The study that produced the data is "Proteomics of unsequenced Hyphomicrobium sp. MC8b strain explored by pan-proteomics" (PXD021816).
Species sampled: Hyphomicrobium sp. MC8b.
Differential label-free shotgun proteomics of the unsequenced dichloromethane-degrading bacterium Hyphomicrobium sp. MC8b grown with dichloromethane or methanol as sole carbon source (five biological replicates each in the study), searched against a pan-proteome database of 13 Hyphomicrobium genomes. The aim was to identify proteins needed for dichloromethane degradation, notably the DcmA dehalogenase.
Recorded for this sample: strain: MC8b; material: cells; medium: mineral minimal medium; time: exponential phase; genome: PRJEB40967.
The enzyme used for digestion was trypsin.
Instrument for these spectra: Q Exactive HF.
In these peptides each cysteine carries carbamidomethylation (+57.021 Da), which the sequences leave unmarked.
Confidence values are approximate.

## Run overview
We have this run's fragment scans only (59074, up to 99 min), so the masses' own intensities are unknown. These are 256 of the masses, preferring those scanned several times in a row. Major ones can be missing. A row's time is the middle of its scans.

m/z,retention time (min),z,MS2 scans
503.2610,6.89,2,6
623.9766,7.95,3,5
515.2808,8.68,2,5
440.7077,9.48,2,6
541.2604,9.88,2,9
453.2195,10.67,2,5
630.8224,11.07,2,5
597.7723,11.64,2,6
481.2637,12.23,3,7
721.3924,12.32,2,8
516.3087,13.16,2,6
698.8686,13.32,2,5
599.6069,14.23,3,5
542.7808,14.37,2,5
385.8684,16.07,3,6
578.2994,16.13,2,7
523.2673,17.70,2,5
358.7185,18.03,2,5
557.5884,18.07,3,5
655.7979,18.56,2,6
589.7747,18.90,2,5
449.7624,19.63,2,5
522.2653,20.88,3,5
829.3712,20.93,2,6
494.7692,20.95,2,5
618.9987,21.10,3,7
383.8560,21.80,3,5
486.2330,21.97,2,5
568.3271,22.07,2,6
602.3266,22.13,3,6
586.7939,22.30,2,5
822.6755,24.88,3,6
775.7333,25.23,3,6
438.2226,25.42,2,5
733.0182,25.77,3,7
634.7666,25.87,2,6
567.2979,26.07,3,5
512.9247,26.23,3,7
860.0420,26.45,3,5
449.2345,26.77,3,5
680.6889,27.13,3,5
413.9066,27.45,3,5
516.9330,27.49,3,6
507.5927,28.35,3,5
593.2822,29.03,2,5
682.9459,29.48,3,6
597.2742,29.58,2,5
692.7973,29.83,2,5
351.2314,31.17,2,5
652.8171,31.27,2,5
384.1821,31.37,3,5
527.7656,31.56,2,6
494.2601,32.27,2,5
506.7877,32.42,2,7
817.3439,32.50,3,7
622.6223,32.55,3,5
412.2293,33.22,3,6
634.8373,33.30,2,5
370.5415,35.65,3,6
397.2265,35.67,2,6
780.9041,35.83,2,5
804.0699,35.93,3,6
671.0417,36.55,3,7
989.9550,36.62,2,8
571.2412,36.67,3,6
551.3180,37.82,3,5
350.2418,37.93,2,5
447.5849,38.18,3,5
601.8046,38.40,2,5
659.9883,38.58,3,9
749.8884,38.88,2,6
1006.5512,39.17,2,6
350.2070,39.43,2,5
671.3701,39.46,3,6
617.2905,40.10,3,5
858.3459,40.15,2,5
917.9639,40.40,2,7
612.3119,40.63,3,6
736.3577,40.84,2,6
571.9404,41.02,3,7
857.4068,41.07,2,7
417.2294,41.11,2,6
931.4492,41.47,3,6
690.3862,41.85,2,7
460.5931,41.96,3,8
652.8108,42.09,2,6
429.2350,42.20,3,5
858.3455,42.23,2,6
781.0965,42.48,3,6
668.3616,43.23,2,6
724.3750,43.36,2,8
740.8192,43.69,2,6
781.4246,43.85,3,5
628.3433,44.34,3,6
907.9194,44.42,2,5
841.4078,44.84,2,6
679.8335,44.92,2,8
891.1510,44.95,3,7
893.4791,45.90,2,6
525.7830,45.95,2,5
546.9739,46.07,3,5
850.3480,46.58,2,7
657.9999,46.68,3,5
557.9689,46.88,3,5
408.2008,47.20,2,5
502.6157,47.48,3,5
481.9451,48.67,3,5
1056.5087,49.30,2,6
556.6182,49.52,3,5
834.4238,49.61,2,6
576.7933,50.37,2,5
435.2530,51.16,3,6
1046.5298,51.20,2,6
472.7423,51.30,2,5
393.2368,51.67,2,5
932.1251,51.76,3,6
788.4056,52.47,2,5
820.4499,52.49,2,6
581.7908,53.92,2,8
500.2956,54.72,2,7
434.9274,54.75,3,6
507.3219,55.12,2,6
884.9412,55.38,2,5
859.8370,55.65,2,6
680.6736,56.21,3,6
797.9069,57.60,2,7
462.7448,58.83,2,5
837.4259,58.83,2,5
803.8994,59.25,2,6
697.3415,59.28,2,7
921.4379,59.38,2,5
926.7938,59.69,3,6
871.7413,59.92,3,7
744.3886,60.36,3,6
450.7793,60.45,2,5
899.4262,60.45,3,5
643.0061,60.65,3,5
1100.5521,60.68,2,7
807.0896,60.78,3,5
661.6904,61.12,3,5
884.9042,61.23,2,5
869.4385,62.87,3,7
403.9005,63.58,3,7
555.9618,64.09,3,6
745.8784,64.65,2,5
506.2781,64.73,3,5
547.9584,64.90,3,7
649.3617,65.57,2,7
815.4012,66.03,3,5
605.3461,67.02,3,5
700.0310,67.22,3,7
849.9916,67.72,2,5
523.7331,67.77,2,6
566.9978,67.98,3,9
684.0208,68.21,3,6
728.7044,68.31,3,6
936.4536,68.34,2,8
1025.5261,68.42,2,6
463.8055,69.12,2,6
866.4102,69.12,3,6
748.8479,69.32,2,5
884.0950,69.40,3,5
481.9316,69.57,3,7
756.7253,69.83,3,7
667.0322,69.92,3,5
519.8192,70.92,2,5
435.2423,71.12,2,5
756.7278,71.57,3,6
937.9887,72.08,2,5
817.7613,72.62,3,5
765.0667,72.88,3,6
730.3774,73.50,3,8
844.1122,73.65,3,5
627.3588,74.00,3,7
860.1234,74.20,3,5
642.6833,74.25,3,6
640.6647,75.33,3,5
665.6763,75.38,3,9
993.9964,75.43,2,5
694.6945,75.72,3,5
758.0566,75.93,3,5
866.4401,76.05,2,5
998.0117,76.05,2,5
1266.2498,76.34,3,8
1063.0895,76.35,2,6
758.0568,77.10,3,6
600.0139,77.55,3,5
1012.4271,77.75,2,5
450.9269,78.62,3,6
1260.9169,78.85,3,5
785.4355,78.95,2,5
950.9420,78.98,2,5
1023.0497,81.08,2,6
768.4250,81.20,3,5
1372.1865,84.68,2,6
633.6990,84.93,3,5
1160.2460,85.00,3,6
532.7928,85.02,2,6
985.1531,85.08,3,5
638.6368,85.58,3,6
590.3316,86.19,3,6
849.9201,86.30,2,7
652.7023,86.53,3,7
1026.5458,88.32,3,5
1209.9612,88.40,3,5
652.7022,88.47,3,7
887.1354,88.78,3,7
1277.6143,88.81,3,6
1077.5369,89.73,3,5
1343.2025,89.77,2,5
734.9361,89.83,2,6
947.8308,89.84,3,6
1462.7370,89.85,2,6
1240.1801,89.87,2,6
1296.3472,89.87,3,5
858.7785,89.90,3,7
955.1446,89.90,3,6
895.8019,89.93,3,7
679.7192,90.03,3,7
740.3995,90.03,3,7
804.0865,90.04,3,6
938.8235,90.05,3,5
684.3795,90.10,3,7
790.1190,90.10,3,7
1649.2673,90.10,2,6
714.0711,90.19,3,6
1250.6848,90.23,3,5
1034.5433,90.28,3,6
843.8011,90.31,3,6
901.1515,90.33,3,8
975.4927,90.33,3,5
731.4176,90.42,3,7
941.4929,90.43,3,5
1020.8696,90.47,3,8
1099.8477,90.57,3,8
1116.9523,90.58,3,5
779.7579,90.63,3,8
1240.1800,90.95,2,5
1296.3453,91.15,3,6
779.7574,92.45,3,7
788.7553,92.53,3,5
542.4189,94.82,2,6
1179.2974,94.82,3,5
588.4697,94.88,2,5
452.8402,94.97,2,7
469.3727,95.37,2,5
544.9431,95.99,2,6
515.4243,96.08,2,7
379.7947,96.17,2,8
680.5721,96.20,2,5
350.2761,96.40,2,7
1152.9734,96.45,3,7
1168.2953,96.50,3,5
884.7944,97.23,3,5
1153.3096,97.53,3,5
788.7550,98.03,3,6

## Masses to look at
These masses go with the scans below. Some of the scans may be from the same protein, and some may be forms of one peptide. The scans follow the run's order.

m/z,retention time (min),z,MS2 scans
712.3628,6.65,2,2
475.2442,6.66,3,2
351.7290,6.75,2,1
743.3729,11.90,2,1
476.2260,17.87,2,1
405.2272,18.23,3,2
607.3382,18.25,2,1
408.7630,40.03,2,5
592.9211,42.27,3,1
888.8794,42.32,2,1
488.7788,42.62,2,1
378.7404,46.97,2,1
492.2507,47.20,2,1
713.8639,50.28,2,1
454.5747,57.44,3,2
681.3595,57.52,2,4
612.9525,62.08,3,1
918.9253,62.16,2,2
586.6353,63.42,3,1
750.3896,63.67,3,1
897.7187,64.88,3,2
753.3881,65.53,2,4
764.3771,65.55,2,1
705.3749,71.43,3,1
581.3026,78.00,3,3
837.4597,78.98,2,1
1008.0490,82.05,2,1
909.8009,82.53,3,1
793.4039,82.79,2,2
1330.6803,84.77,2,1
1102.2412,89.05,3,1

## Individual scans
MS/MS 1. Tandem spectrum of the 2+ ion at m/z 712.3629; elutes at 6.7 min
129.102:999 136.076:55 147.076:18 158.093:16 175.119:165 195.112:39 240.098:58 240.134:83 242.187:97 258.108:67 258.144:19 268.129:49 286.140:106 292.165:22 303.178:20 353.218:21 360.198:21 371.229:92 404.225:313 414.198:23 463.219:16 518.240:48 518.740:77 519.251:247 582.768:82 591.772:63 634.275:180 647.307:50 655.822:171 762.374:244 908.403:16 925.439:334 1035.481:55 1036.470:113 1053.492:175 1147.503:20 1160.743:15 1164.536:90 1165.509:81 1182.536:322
Call: IKEQYKDDTQR
Match probability: 0.99
Source protein: Membrane protein insertase YidC (yidC, N0BHD8, Hyphomicrobium denitrificans)
Ion assignments:
175.119  y1
303.178  y2
404.225  y3
519.251  y4
634.275  y5
762.374  y6
925.439  y7
463.219  y7(2+)
1053.492  y8
1182.536  y9
591.772  y9(2+)
655.822  y10(2+)
242.187  b2
371.229  b3
158.093  y1-17
908.403  y7-17
1035.481  y8-18
1036.470  y8-17
518.240  y8-18(2+)
518.740  y8-17(2+)
1164.536  y9-18
1165.509  y9-17
582.768  y9-18(2+)
647.307  y10-17(2+)
353.218  b3-18
240.098  int EQ-18
240.134  int KE-18
258.108  int EQ
258.144  int KE
292.165  int YK
136.076  immonium Y

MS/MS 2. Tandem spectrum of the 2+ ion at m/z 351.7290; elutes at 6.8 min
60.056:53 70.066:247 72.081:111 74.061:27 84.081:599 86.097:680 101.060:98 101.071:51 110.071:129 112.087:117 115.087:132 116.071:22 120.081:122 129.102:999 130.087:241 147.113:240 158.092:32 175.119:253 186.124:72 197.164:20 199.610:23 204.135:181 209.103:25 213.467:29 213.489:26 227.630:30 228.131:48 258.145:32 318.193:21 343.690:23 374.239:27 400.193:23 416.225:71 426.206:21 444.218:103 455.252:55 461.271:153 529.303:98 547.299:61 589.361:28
Call: LKSGLGK
Match probability: 0.90
Source protein: Signal recognition particle receptor FtsY (ftsY, A0A1I7NSS8, Hyphomicrobium facile)
Ion assignments:
147.113  y1
204.135  y2
374.239  y4
461.271  y5
589.361  y6
129.102  y1-18
130.087  y1-17
186.124  y2-18
258.145  int SGL
84.081  immonium K-17
86.097  immonium L/I

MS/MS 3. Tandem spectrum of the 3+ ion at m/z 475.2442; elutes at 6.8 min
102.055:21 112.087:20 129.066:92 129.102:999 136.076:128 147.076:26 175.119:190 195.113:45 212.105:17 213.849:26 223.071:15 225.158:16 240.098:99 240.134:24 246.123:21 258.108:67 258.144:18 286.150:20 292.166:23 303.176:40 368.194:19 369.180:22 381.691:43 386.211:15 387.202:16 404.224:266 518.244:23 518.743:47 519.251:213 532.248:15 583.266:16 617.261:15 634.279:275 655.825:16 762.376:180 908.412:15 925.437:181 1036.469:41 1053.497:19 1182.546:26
The same neutral mass as scan 1, in a different charge state and at about the same time. Recurring here: scan 1's y3, y4, y5, y6, y7, y8, y9 and y10(2+).
Call: IKEQYKDDTQR
Match probability: 0.99
Source protein: Membrane protein insertase YidC (yidC, N0BHD8, Hyphomicrobium denitrificans)
Ion assignments:
175.119  y1
303.176  y2
404.224  y3
519.251  y4
634.279  y5
762.376  y6
381.691  y6(2+)
925.437  y7
1053.497  y8
1182.546  y9
655.825  y10(2+)
286.150  y2-17
386.211  y3-18
387.202  y3-17
908.412  y7-17
1036.469  y8-17
518.244  y8-18(2+)
518.743  y8-17(2+)
583.266  y9-17(2+)
225.158  b2-17
240.098  int EQ-18
240.134  int KE-18
258.108  int EQ
258.144  int KE
292.166  int YK
102.055  immonium E
112.087  immonium R-17
136.076  immonium Y

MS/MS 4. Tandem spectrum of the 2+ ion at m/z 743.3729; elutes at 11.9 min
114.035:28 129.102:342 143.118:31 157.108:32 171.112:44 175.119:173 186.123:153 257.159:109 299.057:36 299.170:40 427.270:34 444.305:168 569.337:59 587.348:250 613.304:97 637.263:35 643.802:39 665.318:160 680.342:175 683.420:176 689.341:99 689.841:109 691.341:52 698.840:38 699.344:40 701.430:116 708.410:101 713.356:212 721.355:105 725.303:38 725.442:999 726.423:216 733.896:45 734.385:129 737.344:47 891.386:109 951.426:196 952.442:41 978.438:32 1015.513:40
Call: no peptide assigned

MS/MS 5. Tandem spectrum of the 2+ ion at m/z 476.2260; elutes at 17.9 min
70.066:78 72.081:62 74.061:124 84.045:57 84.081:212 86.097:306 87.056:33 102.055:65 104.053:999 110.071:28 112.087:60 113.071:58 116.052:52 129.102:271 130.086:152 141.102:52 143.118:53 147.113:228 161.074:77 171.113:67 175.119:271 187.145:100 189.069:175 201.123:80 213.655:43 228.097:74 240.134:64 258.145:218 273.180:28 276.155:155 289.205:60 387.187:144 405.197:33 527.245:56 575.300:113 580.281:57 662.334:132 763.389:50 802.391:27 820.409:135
Call: MGTSGLEEK
Match probability: 0.99
Source protein: Phosphoribosyl-ATP pyrophosphatase (hisE, A0A1I7NSE1, Hyphomicrobium facile)
Ion assignments:
147.113  y1
276.155  y2
405.197  y3
575.300  y5
662.334  y6
763.389  y7
820.409  y8
189.069  b2
129.102  y1-18
130.086  y1-17
258.145  y2-18
387.187  y3-18
802.391  y8-18
161.074  a2
143.118  int GL-28
171.113  int GL
74.061  immonium T
84.045  immonium E-18
84.081  immonium K-17
86.097  immonium L/I
102.055  immonium E
104.053  immonium M

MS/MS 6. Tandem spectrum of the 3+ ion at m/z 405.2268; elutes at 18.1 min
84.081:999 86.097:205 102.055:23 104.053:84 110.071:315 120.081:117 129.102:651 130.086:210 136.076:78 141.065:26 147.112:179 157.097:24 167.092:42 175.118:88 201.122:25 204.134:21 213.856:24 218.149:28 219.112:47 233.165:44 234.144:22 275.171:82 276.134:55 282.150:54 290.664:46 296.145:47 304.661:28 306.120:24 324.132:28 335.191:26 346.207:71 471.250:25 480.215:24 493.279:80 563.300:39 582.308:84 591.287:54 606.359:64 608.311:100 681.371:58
Call: KGVEGHLFAGAK
Match probability: 0.99
Source protein: Membrane protein insertase YidC (yidC, N0BHD8, Hyphomicrobium denitrificans)
Ion assignments:
147.112  y1
218.149  y2
275.171  y3
346.207  y4
493.279  y5
606.359  y6
471.250  b5
608.311  b6
304.661  b6(2+)
129.102  y1-18
130.086  y1-17
201.122  y2-17
591.287  b6-17
296.145  b6-17(2+)
276.134  int FAG
306.120  int EGH-18
324.132  int EGH
84.081  immonium K-17
86.097  immonium L/I
102.055  immonium E
110.071  immonium H
120.081  immonium F

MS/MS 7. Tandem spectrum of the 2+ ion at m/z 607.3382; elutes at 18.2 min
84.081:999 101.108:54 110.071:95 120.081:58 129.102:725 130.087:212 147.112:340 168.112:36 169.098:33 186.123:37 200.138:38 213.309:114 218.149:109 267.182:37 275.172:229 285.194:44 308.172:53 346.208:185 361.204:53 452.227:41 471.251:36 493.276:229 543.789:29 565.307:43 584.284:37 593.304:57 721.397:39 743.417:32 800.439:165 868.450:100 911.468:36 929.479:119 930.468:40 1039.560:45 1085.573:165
The same neutral mass as scan 6, at another charge and at about the same time. Shared peaks include that scan's b5, y1, y2, y3, y4 and y5.
Call: KGVEGHLFAGAK
Match probability: 0.99
Source protein: Membrane protein insertase YidC (yidC, N0BHD8, Hyphomicrobium denitrificans)
Ion assignments:
147.112  y1
218.149  y2
275.172  y3
346.208  y4
493.276  y5
743.417  y7
800.439  y8
929.479  y9
1085.573  y11
186.123  b2
285.194  b3
471.251  b5
721.397  b7
361.204  b7(2+)
129.102  y1-18
130.087  y1-17
200.138  y2-18
911.468  y9-18
168.112  b2-18
169.098  b2-17
267.182  b3-18
101.108  a1
308.172  int GHL
84.081  immonium K-17
110.071  immonium H
120.081  immonium F

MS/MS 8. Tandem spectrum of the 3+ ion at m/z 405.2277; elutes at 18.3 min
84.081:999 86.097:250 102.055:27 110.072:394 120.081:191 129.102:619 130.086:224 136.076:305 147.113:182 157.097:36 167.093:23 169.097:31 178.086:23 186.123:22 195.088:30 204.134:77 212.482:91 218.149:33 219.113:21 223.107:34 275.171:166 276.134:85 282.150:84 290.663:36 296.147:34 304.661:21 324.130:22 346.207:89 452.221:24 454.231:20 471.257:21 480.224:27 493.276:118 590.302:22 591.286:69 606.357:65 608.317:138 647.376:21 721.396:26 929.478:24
Same neutral mass as scan 7, in a different charge state and at about the same time. Recurring here: scan 7's b5, b7, y1, y2, y3, y4, y5 and y9.
Call: KGVEGHLFAGAK
Match probability: 0.99
Source protein: Membrane protein insertase YidC (yidC, N0BHD8, Hyphomicrobium denitrificans)
Ion assignments:
147.113  y1
218.149  y2
275.171  y3
346.207  y4
493.276  y5
606.357  y6
929.478  y9
186.123  b2
471.257  b5
608.317  b6
304.661  b6(2+)
721.396  b7
129.102  y1-18
130.086  y1-17
169.097  b2-17
454.231  b5-17
590.302  b6-18
591.286  b6-17
296.147  b6-17(2+)
157.097  int GV
167.093  int GH-28
195.088  int GH
219.113  int FA
276.134  int FAG
324.130  int EGH
84.081  immonium K-17
86.097  immonium L/I
102.055  immonium E
110.072  immonium H
120.081  immonium F

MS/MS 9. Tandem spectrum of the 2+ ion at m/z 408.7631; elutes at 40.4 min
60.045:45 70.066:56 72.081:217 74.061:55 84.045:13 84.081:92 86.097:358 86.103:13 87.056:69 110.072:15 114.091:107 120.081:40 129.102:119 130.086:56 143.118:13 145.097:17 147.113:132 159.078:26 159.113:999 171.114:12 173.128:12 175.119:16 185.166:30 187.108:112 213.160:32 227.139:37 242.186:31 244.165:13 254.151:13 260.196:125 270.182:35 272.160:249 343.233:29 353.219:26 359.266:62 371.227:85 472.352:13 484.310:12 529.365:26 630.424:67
Call: SVTGIVLK
Match probability: 0.95
Source protein: Thioredoxin reductase (SAMN04488557_3369, A0A1I7NT40, Hyphomicrobium facile)
Ion assignments:
147.113  y1
260.196  y2
359.266  y3
472.352  y4
529.365  y5
630.424  y6
187.108  b2
129.102  y1-18
130.086  y1-17
242.186  y2-18
60.045  a1
159.113  a2
143.118  int GI-28
159.078  int TG
171.114  int GI
185.166  int IV-28
213.160  int IV
254.151  int TGI-18
270.182  int GIV
272.160  int TGI
371.227  int VTGI
72.081  immonium V
74.061  immonium T
84.081  immonium K-17
86.097  immonium L/I

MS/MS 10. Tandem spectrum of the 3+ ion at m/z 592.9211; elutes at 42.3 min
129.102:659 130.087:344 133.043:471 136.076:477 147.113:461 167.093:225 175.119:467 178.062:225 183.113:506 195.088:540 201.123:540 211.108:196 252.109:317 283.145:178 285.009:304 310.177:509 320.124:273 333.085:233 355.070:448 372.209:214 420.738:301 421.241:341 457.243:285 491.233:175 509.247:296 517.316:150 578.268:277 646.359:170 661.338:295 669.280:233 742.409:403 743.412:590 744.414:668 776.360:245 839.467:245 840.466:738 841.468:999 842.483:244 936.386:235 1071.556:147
Call: GHGVSACATCDGFFYK
Match probability: 0.99
Source protein: Thioredoxin reductase (SAMN04488557_3369, A0A1I7NT40, Hyphomicrobium facile)
Ion assignments:
147.113  y1
310.177  y2
457.243  y3
661.338  y5
776.360  y6
936.386  y7
195.088  b2
252.109  b3
509.247  b6
669.280  b7
129.102  y1-18
130.087  y1-17
491.233  b6-18
167.093  a2
320.124  int DGF
333.085  int CDG
133.043  immonium C(cam)
136.076  immonium Y

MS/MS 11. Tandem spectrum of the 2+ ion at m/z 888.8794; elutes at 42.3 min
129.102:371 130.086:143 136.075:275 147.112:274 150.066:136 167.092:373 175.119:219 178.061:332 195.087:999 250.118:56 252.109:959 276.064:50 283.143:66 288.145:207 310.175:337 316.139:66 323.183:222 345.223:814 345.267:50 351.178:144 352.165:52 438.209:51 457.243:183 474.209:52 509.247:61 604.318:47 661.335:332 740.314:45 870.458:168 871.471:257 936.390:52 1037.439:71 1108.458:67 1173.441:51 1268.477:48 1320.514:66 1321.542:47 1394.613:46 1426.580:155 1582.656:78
Same neutral mass as scan 10, in a different charge state and at about the same time. Shared peaks include that scan's b2, b3, b6, y1, y2, y3, y5 and y7.
Call: GHGVSACATCDGFFYK
Match probability: 0.99
Source protein: Thioredoxin reductase (SAMN04488557_3369, A0A1I7NT40, Hyphomicrobium facile)
Ion assignments:
147.112  y1
310.175  y2
457.243  y3
604.318  y4
661.335  y5
936.390  y7
1037.439  y8
1426.580  y12
1582.656  y14
195.087  b2
252.109  b3
351.178  b4
438.209  b5
509.247  b6
740.314  b8
1173.441  b12
1320.514  b13
129.102  y1-18
130.086  y1-17
1321.542  y11-18
167.092  a2
323.183  a4
276.064  int CD
352.165  int GFF
136.075  immonium Y

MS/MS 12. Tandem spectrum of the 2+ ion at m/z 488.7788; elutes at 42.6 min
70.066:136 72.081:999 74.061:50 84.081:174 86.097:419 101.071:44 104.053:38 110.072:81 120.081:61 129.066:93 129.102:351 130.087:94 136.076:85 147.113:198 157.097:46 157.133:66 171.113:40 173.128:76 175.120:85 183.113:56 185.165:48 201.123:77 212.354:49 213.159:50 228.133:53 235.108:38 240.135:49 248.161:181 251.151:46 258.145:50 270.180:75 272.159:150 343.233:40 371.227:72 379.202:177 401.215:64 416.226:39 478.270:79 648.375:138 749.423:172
Call: AGVTGLVMTK
Match probability: 0.99
Source protein: a variant or close relative of Signal recognition particle receptor FtsY (ftsY, A0A1I7NSS8, Hyphomicrobium facile)
Ion assignments:
147.113  y1
248.161  y2
379.202  y3
478.270  y4
648.375  y6
749.423  y7
129.066  b2
228.133  b3
129.102  y1-18
130.087  y1-17
101.071  a2
157.097  int GV
171.113  int GL
173.128  int VT-28
183.113  int VT-18
185.165  int LV-28
201.123  int VT
213.159  int LV
240.135  int GVT-18
258.145  int GVT
270.180  int GLV
272.159  int TGL
371.227  int VTGL
72.081  immonium V
74.061  immonium T
84.081  immonium K-17
86.097  immonium L/I
104.053  immonium M

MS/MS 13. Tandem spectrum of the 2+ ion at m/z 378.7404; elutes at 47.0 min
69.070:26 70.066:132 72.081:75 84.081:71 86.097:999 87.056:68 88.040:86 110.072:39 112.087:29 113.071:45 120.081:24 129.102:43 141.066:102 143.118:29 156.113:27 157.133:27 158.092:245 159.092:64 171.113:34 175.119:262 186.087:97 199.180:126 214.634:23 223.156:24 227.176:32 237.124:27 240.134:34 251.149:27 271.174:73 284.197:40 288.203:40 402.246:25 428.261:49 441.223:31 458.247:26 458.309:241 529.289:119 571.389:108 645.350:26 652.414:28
Call: NALGILR
Match probability: 0.90
Other possibilities: NALGLLR - 0.05
These differ only by I and L, which have the same mass.
Source protein: Membrane protein insertase YidC (yidC, N0BHD8, Hyphomicrobium denitrificans)
Ion assignments, assuming the first:
175.119  y1
288.203  y2
458.309  y4
571.389  y5
186.087  b2
87.056  a1
158.092  a2
271.174  a3
143.118  int LG-28
171.113  int LG
199.180  int IL-28
227.176  int IL
284.197  int LGI
86.097  immonium L/I
112.087  immonium R-17

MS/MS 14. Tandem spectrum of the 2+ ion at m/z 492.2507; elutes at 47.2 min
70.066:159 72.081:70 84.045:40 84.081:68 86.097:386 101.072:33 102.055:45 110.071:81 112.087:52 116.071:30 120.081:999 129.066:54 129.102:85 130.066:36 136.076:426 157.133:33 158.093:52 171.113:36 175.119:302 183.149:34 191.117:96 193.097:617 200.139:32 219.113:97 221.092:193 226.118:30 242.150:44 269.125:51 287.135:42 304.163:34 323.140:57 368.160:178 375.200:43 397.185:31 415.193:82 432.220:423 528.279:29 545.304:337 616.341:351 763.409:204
Call: GYFAIGAER
Match probability: 0.99
Source protein: SpoU rRNA Methylase family protein (SAMN04488557_3262, A0A1I7NSI1, Hyphomicrobium facile)
Ion assignments:
175.119  y1
304.163  y2
375.200  y3
432.220  y4
545.304  y5
616.341  y6
763.409  y7
221.092  b2
368.160  b3
158.093  y1-17
287.135  y2-17
415.193  y4-17
528.279  y5-17
193.097  a2
101.072  int GA-28
129.066  int GA
171.113  int IG
191.117  int FA-28
219.113  int FA
242.150  int AIG
84.045  immonium E-18
86.097  immonium L/I
102.055  immonium E
112.087  immonium R-17
120.081  immonium F
136.076  immonium Y

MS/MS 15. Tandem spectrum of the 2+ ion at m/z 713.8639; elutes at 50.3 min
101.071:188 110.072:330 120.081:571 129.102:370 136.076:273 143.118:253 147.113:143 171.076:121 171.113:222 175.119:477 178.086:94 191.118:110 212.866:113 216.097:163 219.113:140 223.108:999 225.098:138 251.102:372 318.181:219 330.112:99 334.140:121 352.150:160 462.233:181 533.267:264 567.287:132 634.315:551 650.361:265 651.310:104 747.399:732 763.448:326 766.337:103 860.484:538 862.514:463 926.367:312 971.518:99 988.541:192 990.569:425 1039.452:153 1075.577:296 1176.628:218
Call: SYTSQLLTAGTER
Match probability: 0.99
Source protein: Phosphoribosyl-ATP pyrophosphatase (hisE, A0A1I7NSE1, Hyphomicrobium facile)
Ion assignments:
175.119  y1
462.233  y4
533.267  y5
634.315  y6
747.399  y7
860.484  y8
988.541  y9
1075.577  y10
1176.628  y11
251.102  b2
352.150  b3
971.518  y9-17
334.140  b3-18
223.108  a2
216.097  int SQ
101.071  immonium Q
136.076  immonium Y

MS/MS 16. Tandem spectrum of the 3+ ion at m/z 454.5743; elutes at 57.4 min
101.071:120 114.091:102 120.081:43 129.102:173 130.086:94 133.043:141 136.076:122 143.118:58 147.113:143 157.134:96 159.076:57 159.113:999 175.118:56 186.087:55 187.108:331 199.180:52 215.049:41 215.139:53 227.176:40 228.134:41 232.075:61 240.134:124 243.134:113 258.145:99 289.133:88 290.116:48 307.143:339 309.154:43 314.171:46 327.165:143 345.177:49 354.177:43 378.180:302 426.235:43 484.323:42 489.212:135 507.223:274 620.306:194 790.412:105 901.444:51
Call: SVASVQGLIEACK
Match probability: 0.99
Source protein: Malate dehydrogenase (mdh, A0A1I7NSB6, Hyphomicrobium facile)
Ion assignments:
147.113  y1
307.143  y2
378.180  y3
507.223  y4
620.306  y5
790.412  y7
187.108  b2
258.145  b3
345.177  b4
129.102  y1-18
130.086  y1-17
289.133  y2-18
290.116  y2-17
489.212  y4-18
901.444  y8-17
240.134  b3-18
327.165  b4-18
426.235  b5-18
159.113  a2
159.076  int AS
186.087  int QG
199.180  int LI-28
215.139  int IE-28
227.176  int LI
228.134  int VQ
232.075  int AC
243.134  int IE
314.171  int IEA
101.071  immonium Q
133.043  immonium C(cam)

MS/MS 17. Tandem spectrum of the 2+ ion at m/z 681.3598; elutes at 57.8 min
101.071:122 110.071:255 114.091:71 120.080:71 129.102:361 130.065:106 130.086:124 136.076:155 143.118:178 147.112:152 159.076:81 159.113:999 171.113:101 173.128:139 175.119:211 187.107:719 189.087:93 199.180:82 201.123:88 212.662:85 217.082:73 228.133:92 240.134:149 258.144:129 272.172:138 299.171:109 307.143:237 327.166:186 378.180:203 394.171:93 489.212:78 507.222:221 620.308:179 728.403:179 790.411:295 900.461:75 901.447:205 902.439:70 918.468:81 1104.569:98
Same neutral mass as scan 16, at another charge and at about the same time. The peaks in common include that scan's b2, b3, y1, y2, y3, y4, y5 and y7.
Call: SVASVQGLIEACK
Match probability: 0.99
Source protein: Malate dehydrogenase (mdh, A0A1I7NSB6, Hyphomicrobium facile)
Ion assignments:
147.112  y1
307.143  y2
378.180  y3
507.222  y4
620.308  y5
790.411  y7
918.468  y8
1104.569  y10
187.107  b2
258.144  b3
129.102  y1-18
130.086  y1-17
489.212  y4-18
900.461  y8-18
901.447  y8-17
240.134  b3-18
327.166  b4-18
159.113  a2
143.118  int VA-28
159.076  int AS
171.113  int VA
228.133  int VQ
299.171  int QGL
101.071  immonium Q

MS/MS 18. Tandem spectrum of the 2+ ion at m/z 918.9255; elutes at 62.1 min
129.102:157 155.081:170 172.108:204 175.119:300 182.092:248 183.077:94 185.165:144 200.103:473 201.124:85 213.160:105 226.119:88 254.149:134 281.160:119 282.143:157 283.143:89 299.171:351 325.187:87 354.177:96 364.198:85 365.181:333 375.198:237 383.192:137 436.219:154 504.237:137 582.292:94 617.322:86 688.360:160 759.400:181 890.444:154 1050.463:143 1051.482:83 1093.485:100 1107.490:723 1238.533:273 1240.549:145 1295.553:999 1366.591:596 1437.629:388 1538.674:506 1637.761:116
Call: QAVTAAGMGCMAALEAER
Match probability: 0.99
Source protein: Thioredoxin reductase (SAMN04488557_3369, A0A1I7NT40, Hyphomicrobium facile)
Ion assignments:
175.119  y1
375.198  y3
504.237  y4
617.322  y5
688.360  y6
759.400  y7
890.444  y8
1050.463  y9
1107.490  y10
1238.533  y11
1295.553  y12
1366.591  y13
1437.629  y14
1538.674  y15
200.103  b2
299.171  b3
182.092  b2-18
183.077  b2-17
281.160  b3-18
282.143  b3-17
383.192  b4-17
582.292  b7-17
172.108  a2
201.124  int VT

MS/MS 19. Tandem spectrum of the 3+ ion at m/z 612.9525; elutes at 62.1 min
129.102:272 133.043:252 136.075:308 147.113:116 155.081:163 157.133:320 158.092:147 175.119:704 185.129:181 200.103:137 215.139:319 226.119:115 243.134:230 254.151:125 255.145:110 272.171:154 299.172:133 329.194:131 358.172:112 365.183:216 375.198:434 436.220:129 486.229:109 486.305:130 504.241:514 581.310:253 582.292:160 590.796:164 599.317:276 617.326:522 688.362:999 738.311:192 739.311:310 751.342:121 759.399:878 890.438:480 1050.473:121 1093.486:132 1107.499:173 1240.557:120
Same neutral mass as scan 18, at another charge and at about the same time. The peaks in common include scan 18's y3, y4, y5, y6, y7, y8, y9 and y10.
Call: QAVTAAGMGCMAALEAER
Match probability: 0.99
Source protein: Thioredoxin reductase (SAMN04488557_3369, A0A1I7NT40, Hyphomicrobium facile)
Ion assignments:
175.119  y1
375.198  y3
504.241  y4
617.326  y5
688.362  y6
759.399  y7
890.438  y8
1050.473  y9
1107.499  y10
200.103  b2
299.172  b3
599.317  b7
158.092  y1-17
358.172  y3-17
486.229  y4-18
581.310  b7-18
582.292  b7-17
157.133  int AL-28
185.129  int AL
215.139  int LE-28
243.134  int LE
133.043  immonium C(cam)

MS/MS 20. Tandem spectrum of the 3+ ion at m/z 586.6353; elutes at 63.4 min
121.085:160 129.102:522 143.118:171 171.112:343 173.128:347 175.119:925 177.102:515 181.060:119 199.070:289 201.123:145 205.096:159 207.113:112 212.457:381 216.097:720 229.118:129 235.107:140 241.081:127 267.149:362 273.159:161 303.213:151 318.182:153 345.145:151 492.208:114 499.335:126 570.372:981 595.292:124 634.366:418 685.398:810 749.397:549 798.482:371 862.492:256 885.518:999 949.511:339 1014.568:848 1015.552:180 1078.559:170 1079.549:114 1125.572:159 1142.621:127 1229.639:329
Call: LGFFSQESLDAM(ox)IKR
Match probability: 0.99
Source protein: Malate dehydrogenase (mdh, A0A1I7NSB6, Hyphomicrobium facile)
Ion assignments:
175.119  y1
303.213  y2
634.366  y5
749.397  y6
862.492  y7
949.511  y8
1078.559  y9
171.112  b2
318.182  b3
499.335  y4-64
570.372  y5-64
685.398  y6-64
798.482  y7-64
885.518  y8-64
1142.621  y10-64
595.292  y10-17(2+)
143.118  a2
492.208  int FSQE

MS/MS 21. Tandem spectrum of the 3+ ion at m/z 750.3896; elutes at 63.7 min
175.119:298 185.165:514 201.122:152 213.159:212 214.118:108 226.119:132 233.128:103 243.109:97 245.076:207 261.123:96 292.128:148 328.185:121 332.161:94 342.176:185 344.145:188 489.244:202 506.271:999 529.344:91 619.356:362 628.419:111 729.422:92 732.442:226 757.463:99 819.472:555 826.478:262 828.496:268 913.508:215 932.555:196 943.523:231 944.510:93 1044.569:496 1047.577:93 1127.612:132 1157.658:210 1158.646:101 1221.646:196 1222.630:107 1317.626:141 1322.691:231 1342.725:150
Call: not identified

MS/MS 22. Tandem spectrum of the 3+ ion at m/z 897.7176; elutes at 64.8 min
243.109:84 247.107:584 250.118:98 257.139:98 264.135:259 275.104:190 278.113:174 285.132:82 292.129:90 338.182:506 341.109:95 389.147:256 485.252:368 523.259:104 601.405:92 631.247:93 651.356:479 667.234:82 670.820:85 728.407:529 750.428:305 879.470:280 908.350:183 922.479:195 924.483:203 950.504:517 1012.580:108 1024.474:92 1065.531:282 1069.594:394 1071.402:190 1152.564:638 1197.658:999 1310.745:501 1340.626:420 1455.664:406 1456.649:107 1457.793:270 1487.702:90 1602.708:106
Call: QYNQDYNYFDGMSDAEVNSFRK
Match probability: 0.90
Ion assignments:
651.356  y5
750.428  y6
879.470  y7
950.504  y8
1065.531  y9
1152.564  y10
1340.626  y12
670.820  y12(2+)
1455.664  y13
1602.708  y14
292.129  b2
275.104  b2-17
389.147  b3-17
631.247  b5-18
908.350  b7-18
264.135  a2
243.109  int NQ
250.118  int YN-28
278.113  int YN

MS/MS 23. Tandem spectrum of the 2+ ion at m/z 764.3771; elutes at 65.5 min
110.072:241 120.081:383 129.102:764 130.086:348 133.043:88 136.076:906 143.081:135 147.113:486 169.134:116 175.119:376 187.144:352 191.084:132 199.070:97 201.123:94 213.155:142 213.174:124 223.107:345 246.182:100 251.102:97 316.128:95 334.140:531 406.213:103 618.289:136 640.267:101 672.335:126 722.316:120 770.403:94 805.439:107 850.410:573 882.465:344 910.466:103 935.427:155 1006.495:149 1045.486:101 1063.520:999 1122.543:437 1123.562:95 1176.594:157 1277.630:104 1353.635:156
Call: YSTIGGVPLPDCVK + a sodium ion in place of a proton (+21.982 Da) (site open)
Match probability: 0.90
Source protein: Malate dehydrogenase (mdh, A0A1I7NSB6, Hyphomicrobium facile)
Ion assignments:
147.113  y1
246.182  y2
406.213  y3
640.267  y5
850.410  y7
1006.495  y9
1063.520  y10
1176.594  y11
1277.630  y12
251.102  b2
1122.543  b11
129.102  y1-18
130.086  y1-17
334.140  b3-18
223.107  a2
133.043  immonium C(cam)
136.076  immonium Y

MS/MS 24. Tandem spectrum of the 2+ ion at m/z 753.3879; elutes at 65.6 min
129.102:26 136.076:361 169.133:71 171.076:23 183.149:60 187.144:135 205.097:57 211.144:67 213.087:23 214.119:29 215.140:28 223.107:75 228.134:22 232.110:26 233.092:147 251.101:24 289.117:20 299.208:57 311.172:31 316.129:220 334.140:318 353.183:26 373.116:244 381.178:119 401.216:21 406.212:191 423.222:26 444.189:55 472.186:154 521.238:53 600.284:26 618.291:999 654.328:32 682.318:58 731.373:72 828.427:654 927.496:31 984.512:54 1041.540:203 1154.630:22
Compared with scan 23, the neutral mass is about 21.98 Da lighter. Shared peaks include that scan's b2 and y3. Moved by the same mass: that scan's y5 to 618.291, y7 to 828.427, y9 to 984.512, y10 to 1041.540, y11 to 1154.630.
Call: YSTIGGVPLPDCVK
Match probability: 0.99
Source protein: Malate dehydrogenase (mdh, A0A1I7NSB6, Hyphomicrobium facile)
Ion assignments:
406.212  y3
521.238  y4
618.291  y5
731.373  y6
828.427  y7
927.496  y8
984.512  y9
1041.540  y10
1154.630  y11
251.101  b2
129.102  y1-18
600.284  y5-18
233.092  b2-18
334.140  b3-18
223.107  a2
183.149  int PL-28
187.144  int TI-28
211.144  int PL
213.087  int PD
214.119  int GGV
215.140  int TI
228.134  int IGG
311.172  int GGVP
373.116  int PDC
423.222  int PLPD
472.186  int PDCV
682.318  int PLPDCV
136.076  immonium Y

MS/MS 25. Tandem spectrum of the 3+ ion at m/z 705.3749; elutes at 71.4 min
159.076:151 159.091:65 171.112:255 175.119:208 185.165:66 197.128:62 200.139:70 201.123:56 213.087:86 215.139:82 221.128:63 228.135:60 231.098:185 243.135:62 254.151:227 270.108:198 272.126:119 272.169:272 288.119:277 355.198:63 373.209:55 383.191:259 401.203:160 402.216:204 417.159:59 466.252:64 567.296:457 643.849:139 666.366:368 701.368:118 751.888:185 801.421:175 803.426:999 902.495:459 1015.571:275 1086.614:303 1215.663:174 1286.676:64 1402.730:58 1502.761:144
Call: no confident match

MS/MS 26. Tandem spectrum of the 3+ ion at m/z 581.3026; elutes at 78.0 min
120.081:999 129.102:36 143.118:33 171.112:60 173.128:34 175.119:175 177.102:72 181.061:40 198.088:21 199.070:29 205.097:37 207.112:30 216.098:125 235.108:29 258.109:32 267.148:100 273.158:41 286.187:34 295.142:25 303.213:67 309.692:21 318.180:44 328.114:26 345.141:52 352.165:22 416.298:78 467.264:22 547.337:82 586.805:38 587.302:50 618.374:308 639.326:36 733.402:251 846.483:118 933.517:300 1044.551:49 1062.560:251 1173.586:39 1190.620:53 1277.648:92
Compared with scan 20, the neutral mass is about 16.00 Da lighter. Recurring here: that scan's b2, b3, y1 and y2. Moved by the same mass: scan 20's y5 to 618.374, y6 to 733.402, y7 to 846.483, y8 to 933.517, y9 to 1062.560.
Call: LGFFSQESLDAMIKR
Match probability: 0.99
Source protein: Malate dehydrogenase (mdh, A0A1I7NSB6, Hyphomicrobium facile)
Ion assignments:
175.119  y1
303.213  y2
416.298  y3
547.337  y4
618.374  y5
309.692  y5(2+)
733.402  y6
846.483  y7
933.517  y8
467.264  y8(2+)
1062.560  y9
1190.620  y10
1277.648  y11
639.326  y11(2+)
171.112  b2
318.180  b3
286.187  y2-17
1044.551  y9-18
1173.586  y10-17
586.805  y10-18(2+)
587.302  y10-17(2+)
143.118  a2
177.102  int GF-28
198.088  int SQ-18
205.097  int GF
207.112  int FS-28
216.098  int SQ
235.108  int FS
258.109  int QE
267.148  int FF-28
295.142  int FF
345.141  int SQE
352.165  int GFF
120.081  immonium F

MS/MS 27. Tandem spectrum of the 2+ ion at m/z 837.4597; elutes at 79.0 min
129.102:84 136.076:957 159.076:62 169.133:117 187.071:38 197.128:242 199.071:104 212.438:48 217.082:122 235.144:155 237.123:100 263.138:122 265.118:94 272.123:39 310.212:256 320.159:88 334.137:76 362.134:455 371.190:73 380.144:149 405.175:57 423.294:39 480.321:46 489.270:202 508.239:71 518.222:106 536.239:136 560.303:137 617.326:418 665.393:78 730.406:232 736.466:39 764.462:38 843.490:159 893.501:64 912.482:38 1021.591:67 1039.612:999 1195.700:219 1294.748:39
Call: DTYVGVPAIIGAGGIE(me)K
Match probability: 0.25
Source protein: Malate dehydrogenase (mdh, A0A1I7NSB6, Hyphomicrobium facile), if the peptide is right
Ion assignments:
1039.612  y11
1195.700  y13
217.082  b2
380.144  b3
536.239  b5
129.102  y1-18
199.071  b2-18
362.134  b3-18
518.222  b5-18
508.239  a5
169.133  int VP-28
197.128  int VP
235.144  int YV-28
237.123  int TY-28
263.138  int YV
265.118  int TY
320.159  int YVG
371.190  int GGIE(me)
136.076  immonium Y

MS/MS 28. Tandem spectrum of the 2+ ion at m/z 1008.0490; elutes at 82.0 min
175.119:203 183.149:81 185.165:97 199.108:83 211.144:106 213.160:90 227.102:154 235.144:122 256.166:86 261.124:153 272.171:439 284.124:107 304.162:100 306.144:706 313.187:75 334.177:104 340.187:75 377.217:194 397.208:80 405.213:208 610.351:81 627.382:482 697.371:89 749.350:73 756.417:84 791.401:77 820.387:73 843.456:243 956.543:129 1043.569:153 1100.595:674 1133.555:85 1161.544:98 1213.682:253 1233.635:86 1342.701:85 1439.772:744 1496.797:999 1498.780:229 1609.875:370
Call: AAYVLGPELGSLSEPLIER picked at isotope +1
Match probability: 0.99
Source protein: SpoU rRNA Methylase family protein (SAMN04488557_3262, A0A1I7NSI1, Hyphomicrobium facile)
Ion assignments:
175.119  y1
304.162  y2
627.382  y5
756.417  y6
843.456  y7
956.543  y8
1043.569  y9
1100.595  y10
1213.682  y11
1439.772  y13
1496.797  y14
1609.875  y15
306.144  b3
405.213  b4
610.351  y5-17
377.217  a4
183.149  int PL-28
185.165  int VL-28
199.108  int PE-28
211.144  int PL
213.160  int VL
227.102  int PE
284.124  int GPE
334.177  int AYV
340.187  int PEL
397.208  int LGPE

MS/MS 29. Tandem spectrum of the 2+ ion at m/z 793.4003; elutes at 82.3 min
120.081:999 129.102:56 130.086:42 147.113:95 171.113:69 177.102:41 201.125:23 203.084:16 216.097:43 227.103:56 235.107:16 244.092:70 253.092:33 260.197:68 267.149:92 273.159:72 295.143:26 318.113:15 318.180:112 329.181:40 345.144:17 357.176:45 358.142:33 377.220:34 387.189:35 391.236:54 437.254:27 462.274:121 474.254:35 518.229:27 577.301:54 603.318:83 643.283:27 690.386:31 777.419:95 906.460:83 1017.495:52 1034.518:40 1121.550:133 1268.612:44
Against scan 26, the neutral mass is about 156.10 Da lighter. Recurring here: that scan's b2 and b3. Shifted by that mass: that scan's y2 to 147.113 (y1 here), y3 to 260.197 (y2 here), y4 to 391.236 (y3 here), y5 to 462.274 (y4 here), y6 to 577.301 (y5 here).
Call: LGFFSQESLDAMIK
Match probability: 0.99
Source protein: Malate dehydrogenase (mdh, A0A1I7NSB6, Hyphomicrobium facile)
Ion assignments:
147.113  y1
260.197  y2
391.236  y3
462.274  y4
577.301  y5
690.386  y6
777.419  y7
906.460  y8
1034.518  y9
1121.550  y10
1268.612  y11
171.113  b2
318.180  b3
129.102  y1-18
130.086  y1-17
1017.495  y9-17
201.125  int SL
203.084  int AM
216.097  int SQ
235.107  int FS
267.149  int FF-28
295.143  int FF
318.113  int DAM
387.189  int SLDA
120.081  immonium F
Likely also present: GADLVIAAVGIPEMVK [z=2] - b3 244.092, b4 357.176, y3 377.220, y5 603.318

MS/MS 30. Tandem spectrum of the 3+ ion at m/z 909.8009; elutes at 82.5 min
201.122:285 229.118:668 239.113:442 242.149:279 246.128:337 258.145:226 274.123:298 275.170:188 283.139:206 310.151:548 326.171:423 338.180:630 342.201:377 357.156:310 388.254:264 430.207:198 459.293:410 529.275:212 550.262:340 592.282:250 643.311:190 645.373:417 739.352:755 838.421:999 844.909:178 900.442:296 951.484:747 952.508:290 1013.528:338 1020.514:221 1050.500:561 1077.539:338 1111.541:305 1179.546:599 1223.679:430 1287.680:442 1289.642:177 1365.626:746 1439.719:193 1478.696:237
Call: THAPNAFVICITNPLDAM(ox)VWALQK picked at isotope +1
Match probability: 0.98
Source protein: Malate dehydrogenase (mdh, A0A1I7NSB6, Hyphomicrobium facile)
Ion assignments:
275.170  y2
388.254  y3
459.293  y4
645.373  y5
1077.539  y9
1287.680  y11
239.113  b2
310.151  b3
592.282  b6
739.352  b7
838.421  b8
1111.541  b10
1439.719  b13
258.145  y2-17
1223.679  y11-64
283.139  int APN
326.171  int PLD
430.207  int PNAF
529.275  int PNAFV
643.311  int PLDAM(ox)V

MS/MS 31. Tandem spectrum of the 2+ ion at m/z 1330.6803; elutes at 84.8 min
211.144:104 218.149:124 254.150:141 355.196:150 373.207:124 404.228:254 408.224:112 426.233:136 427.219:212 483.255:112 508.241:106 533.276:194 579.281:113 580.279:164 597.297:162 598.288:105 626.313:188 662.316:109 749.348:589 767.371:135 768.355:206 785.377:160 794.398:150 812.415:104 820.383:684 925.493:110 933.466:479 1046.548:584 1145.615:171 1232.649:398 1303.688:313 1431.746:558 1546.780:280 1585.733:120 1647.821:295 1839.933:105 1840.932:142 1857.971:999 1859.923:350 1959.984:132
Call: none found

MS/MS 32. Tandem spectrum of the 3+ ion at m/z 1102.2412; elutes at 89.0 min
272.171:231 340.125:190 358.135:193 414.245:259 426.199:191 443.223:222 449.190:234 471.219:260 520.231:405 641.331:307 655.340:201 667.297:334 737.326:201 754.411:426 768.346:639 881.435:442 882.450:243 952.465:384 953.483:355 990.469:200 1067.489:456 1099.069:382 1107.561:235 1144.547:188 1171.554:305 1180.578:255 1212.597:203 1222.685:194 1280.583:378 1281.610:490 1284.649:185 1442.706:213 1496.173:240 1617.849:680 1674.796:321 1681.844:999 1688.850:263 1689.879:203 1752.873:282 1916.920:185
Call: GGGGEIVALLGTGSAFYAPAASAISMAESYLKDK picked at isotope +2
Match probability: 0.90
Source protein: Malate dehydrogenase (mdh, A0A1I7NSB6, Hyphomicrobium facile)
Ion assignments:
882.450  y7
953.483  y8
1171.554  y10
1284.649  y11
1442.706  y13
1681.844  y16
1752.873  y17
358.135  b5
471.219  b6
641.331  b8
754.411  b9
1067.489  y9-17
340.125  b5-18
443.223  a6

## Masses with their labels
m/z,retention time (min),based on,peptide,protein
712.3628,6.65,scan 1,IKEQYKDDTQR,yidC
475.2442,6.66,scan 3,IKEQYKDDTQR,yidC
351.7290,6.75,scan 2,LKSGLGK,ftsY
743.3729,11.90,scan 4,no label,-
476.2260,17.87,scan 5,MGTSGLEEK,hisE
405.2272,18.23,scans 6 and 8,KGVEGHLFAGAK,yidC
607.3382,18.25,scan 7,KGVEGHLFAGAK,yidC
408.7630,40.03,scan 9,SVTGIVLK,Thioredoxin reductase (A0A1I7NT40)
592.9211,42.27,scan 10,GHGVSACATCDGFFYK,Thioredoxin reductase (A0A1I7NT40)
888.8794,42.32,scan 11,GHGVSACATCDGFFYK,Thioredoxin reductase (A0A1I7NT40)
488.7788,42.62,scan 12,AGVTGLVMTK,a variant or close relative of ftsY
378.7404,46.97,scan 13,NALGILR,yidC
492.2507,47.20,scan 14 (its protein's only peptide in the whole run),GYFAIGAER,SpoU rRNA Methylase family protein (A0A1I7NSI1) (rests on one peptide)
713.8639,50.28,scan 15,SYTSQLLTAGTER,hisE
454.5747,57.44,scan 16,SVASVQGLIEACK,mdh
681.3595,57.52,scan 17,SVASVQGLIEACK,mdh
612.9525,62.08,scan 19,QAVTAAGMGCMAALEAER,Thioredoxin reductase (A0A1I7NT40)
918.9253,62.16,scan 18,QAVTAAGMGCMAALEAER,Thioredoxin reductase (A0A1I7NT40)
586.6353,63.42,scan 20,LGFFSQESLDAM(ox)IKR,mdh
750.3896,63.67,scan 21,no label,-
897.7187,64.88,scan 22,QYNQDYNYFDGMSDAEVNSFRK,-
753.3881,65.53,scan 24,YSTIGGVPLPDCVK,mdh
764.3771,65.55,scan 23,YSTIGGVPLPDCVK with a sodium ion in place of a proton (+21.982 Da); the site is not settled,mdh
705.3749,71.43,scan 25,no label,-
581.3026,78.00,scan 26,LGFFSQESLDAMIKR,mdh
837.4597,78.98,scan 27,DTYVGVPAIIGAGGIE(me)K (only a guess),"mdh, if the peptide is right"
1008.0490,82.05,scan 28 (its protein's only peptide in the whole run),AAYVLGPELGSLSEPLIER picked at isotope +1,SpoU rRNA Methylase family protein (A0A1I7NSI1) (rests on one peptide)
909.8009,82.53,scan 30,THAPNAFVICITNPLDAM(ox)VWALQK picked at isotope +1,mdh
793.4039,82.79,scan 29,LGFFSQESLDAMIK,mdh
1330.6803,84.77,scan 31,no label,-
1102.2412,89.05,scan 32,GGGGEIVALLGTGSAFYAPAASAISMAESYLKDK picked at isotope +2,mdh

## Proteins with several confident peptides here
- Scans 1, 3, 6, 7, 8 and 13: 3 peptides of Membrane protein insertase YidC (yidC, N0BHD8, Hyphomicrobium denitrificans). These scans cover residues 338-349, 359-365 and 435-445 of its 624 residues.
- Scans 2 and 12: 2 peptides of Signal recognition particle receptor FtsY (ftsY, A0A1I7NSS8, Hyphomicrobium facile) or of its close relatives.
- Scans 5 and 15: 2 peptides of Phosphoribosyl-ATP pyrophosphatase (hisE, A0A1I7NSE1, Hyphomicrobium facile). These scans cover residues 25-37 and 94-102 of its 110 residues.
- Scans 9, 10, 11, 18 and 19: 3 peptides of Thioredoxin reductase (SAMN04488557_3369, A0A1I7NT40, Hyphomicrobium facile). These scans cover residues 132-147, 218-225 and 292-309 of its 322 residues.
- Scans 14 and 28: 2 peptides of SpoU rRNA Methylase family protein (SAMN04488557_3262, A0A1I7NSI1, Hyphomicrobium facile). These scans cover residues 14-22 and 107-125 of its 168 residues.
- Scans 16, 17, 20, 23, 24, 26, 29, 30 and 32: 6 peptides of Malate dehydrogenase (mdh, A0A1I7NSB6, Hyphomicrobium facile). These scans cover residues 111-134, 188-216, 219-252 and 303-315 of its 323 residues. Scan 27 may belong here too.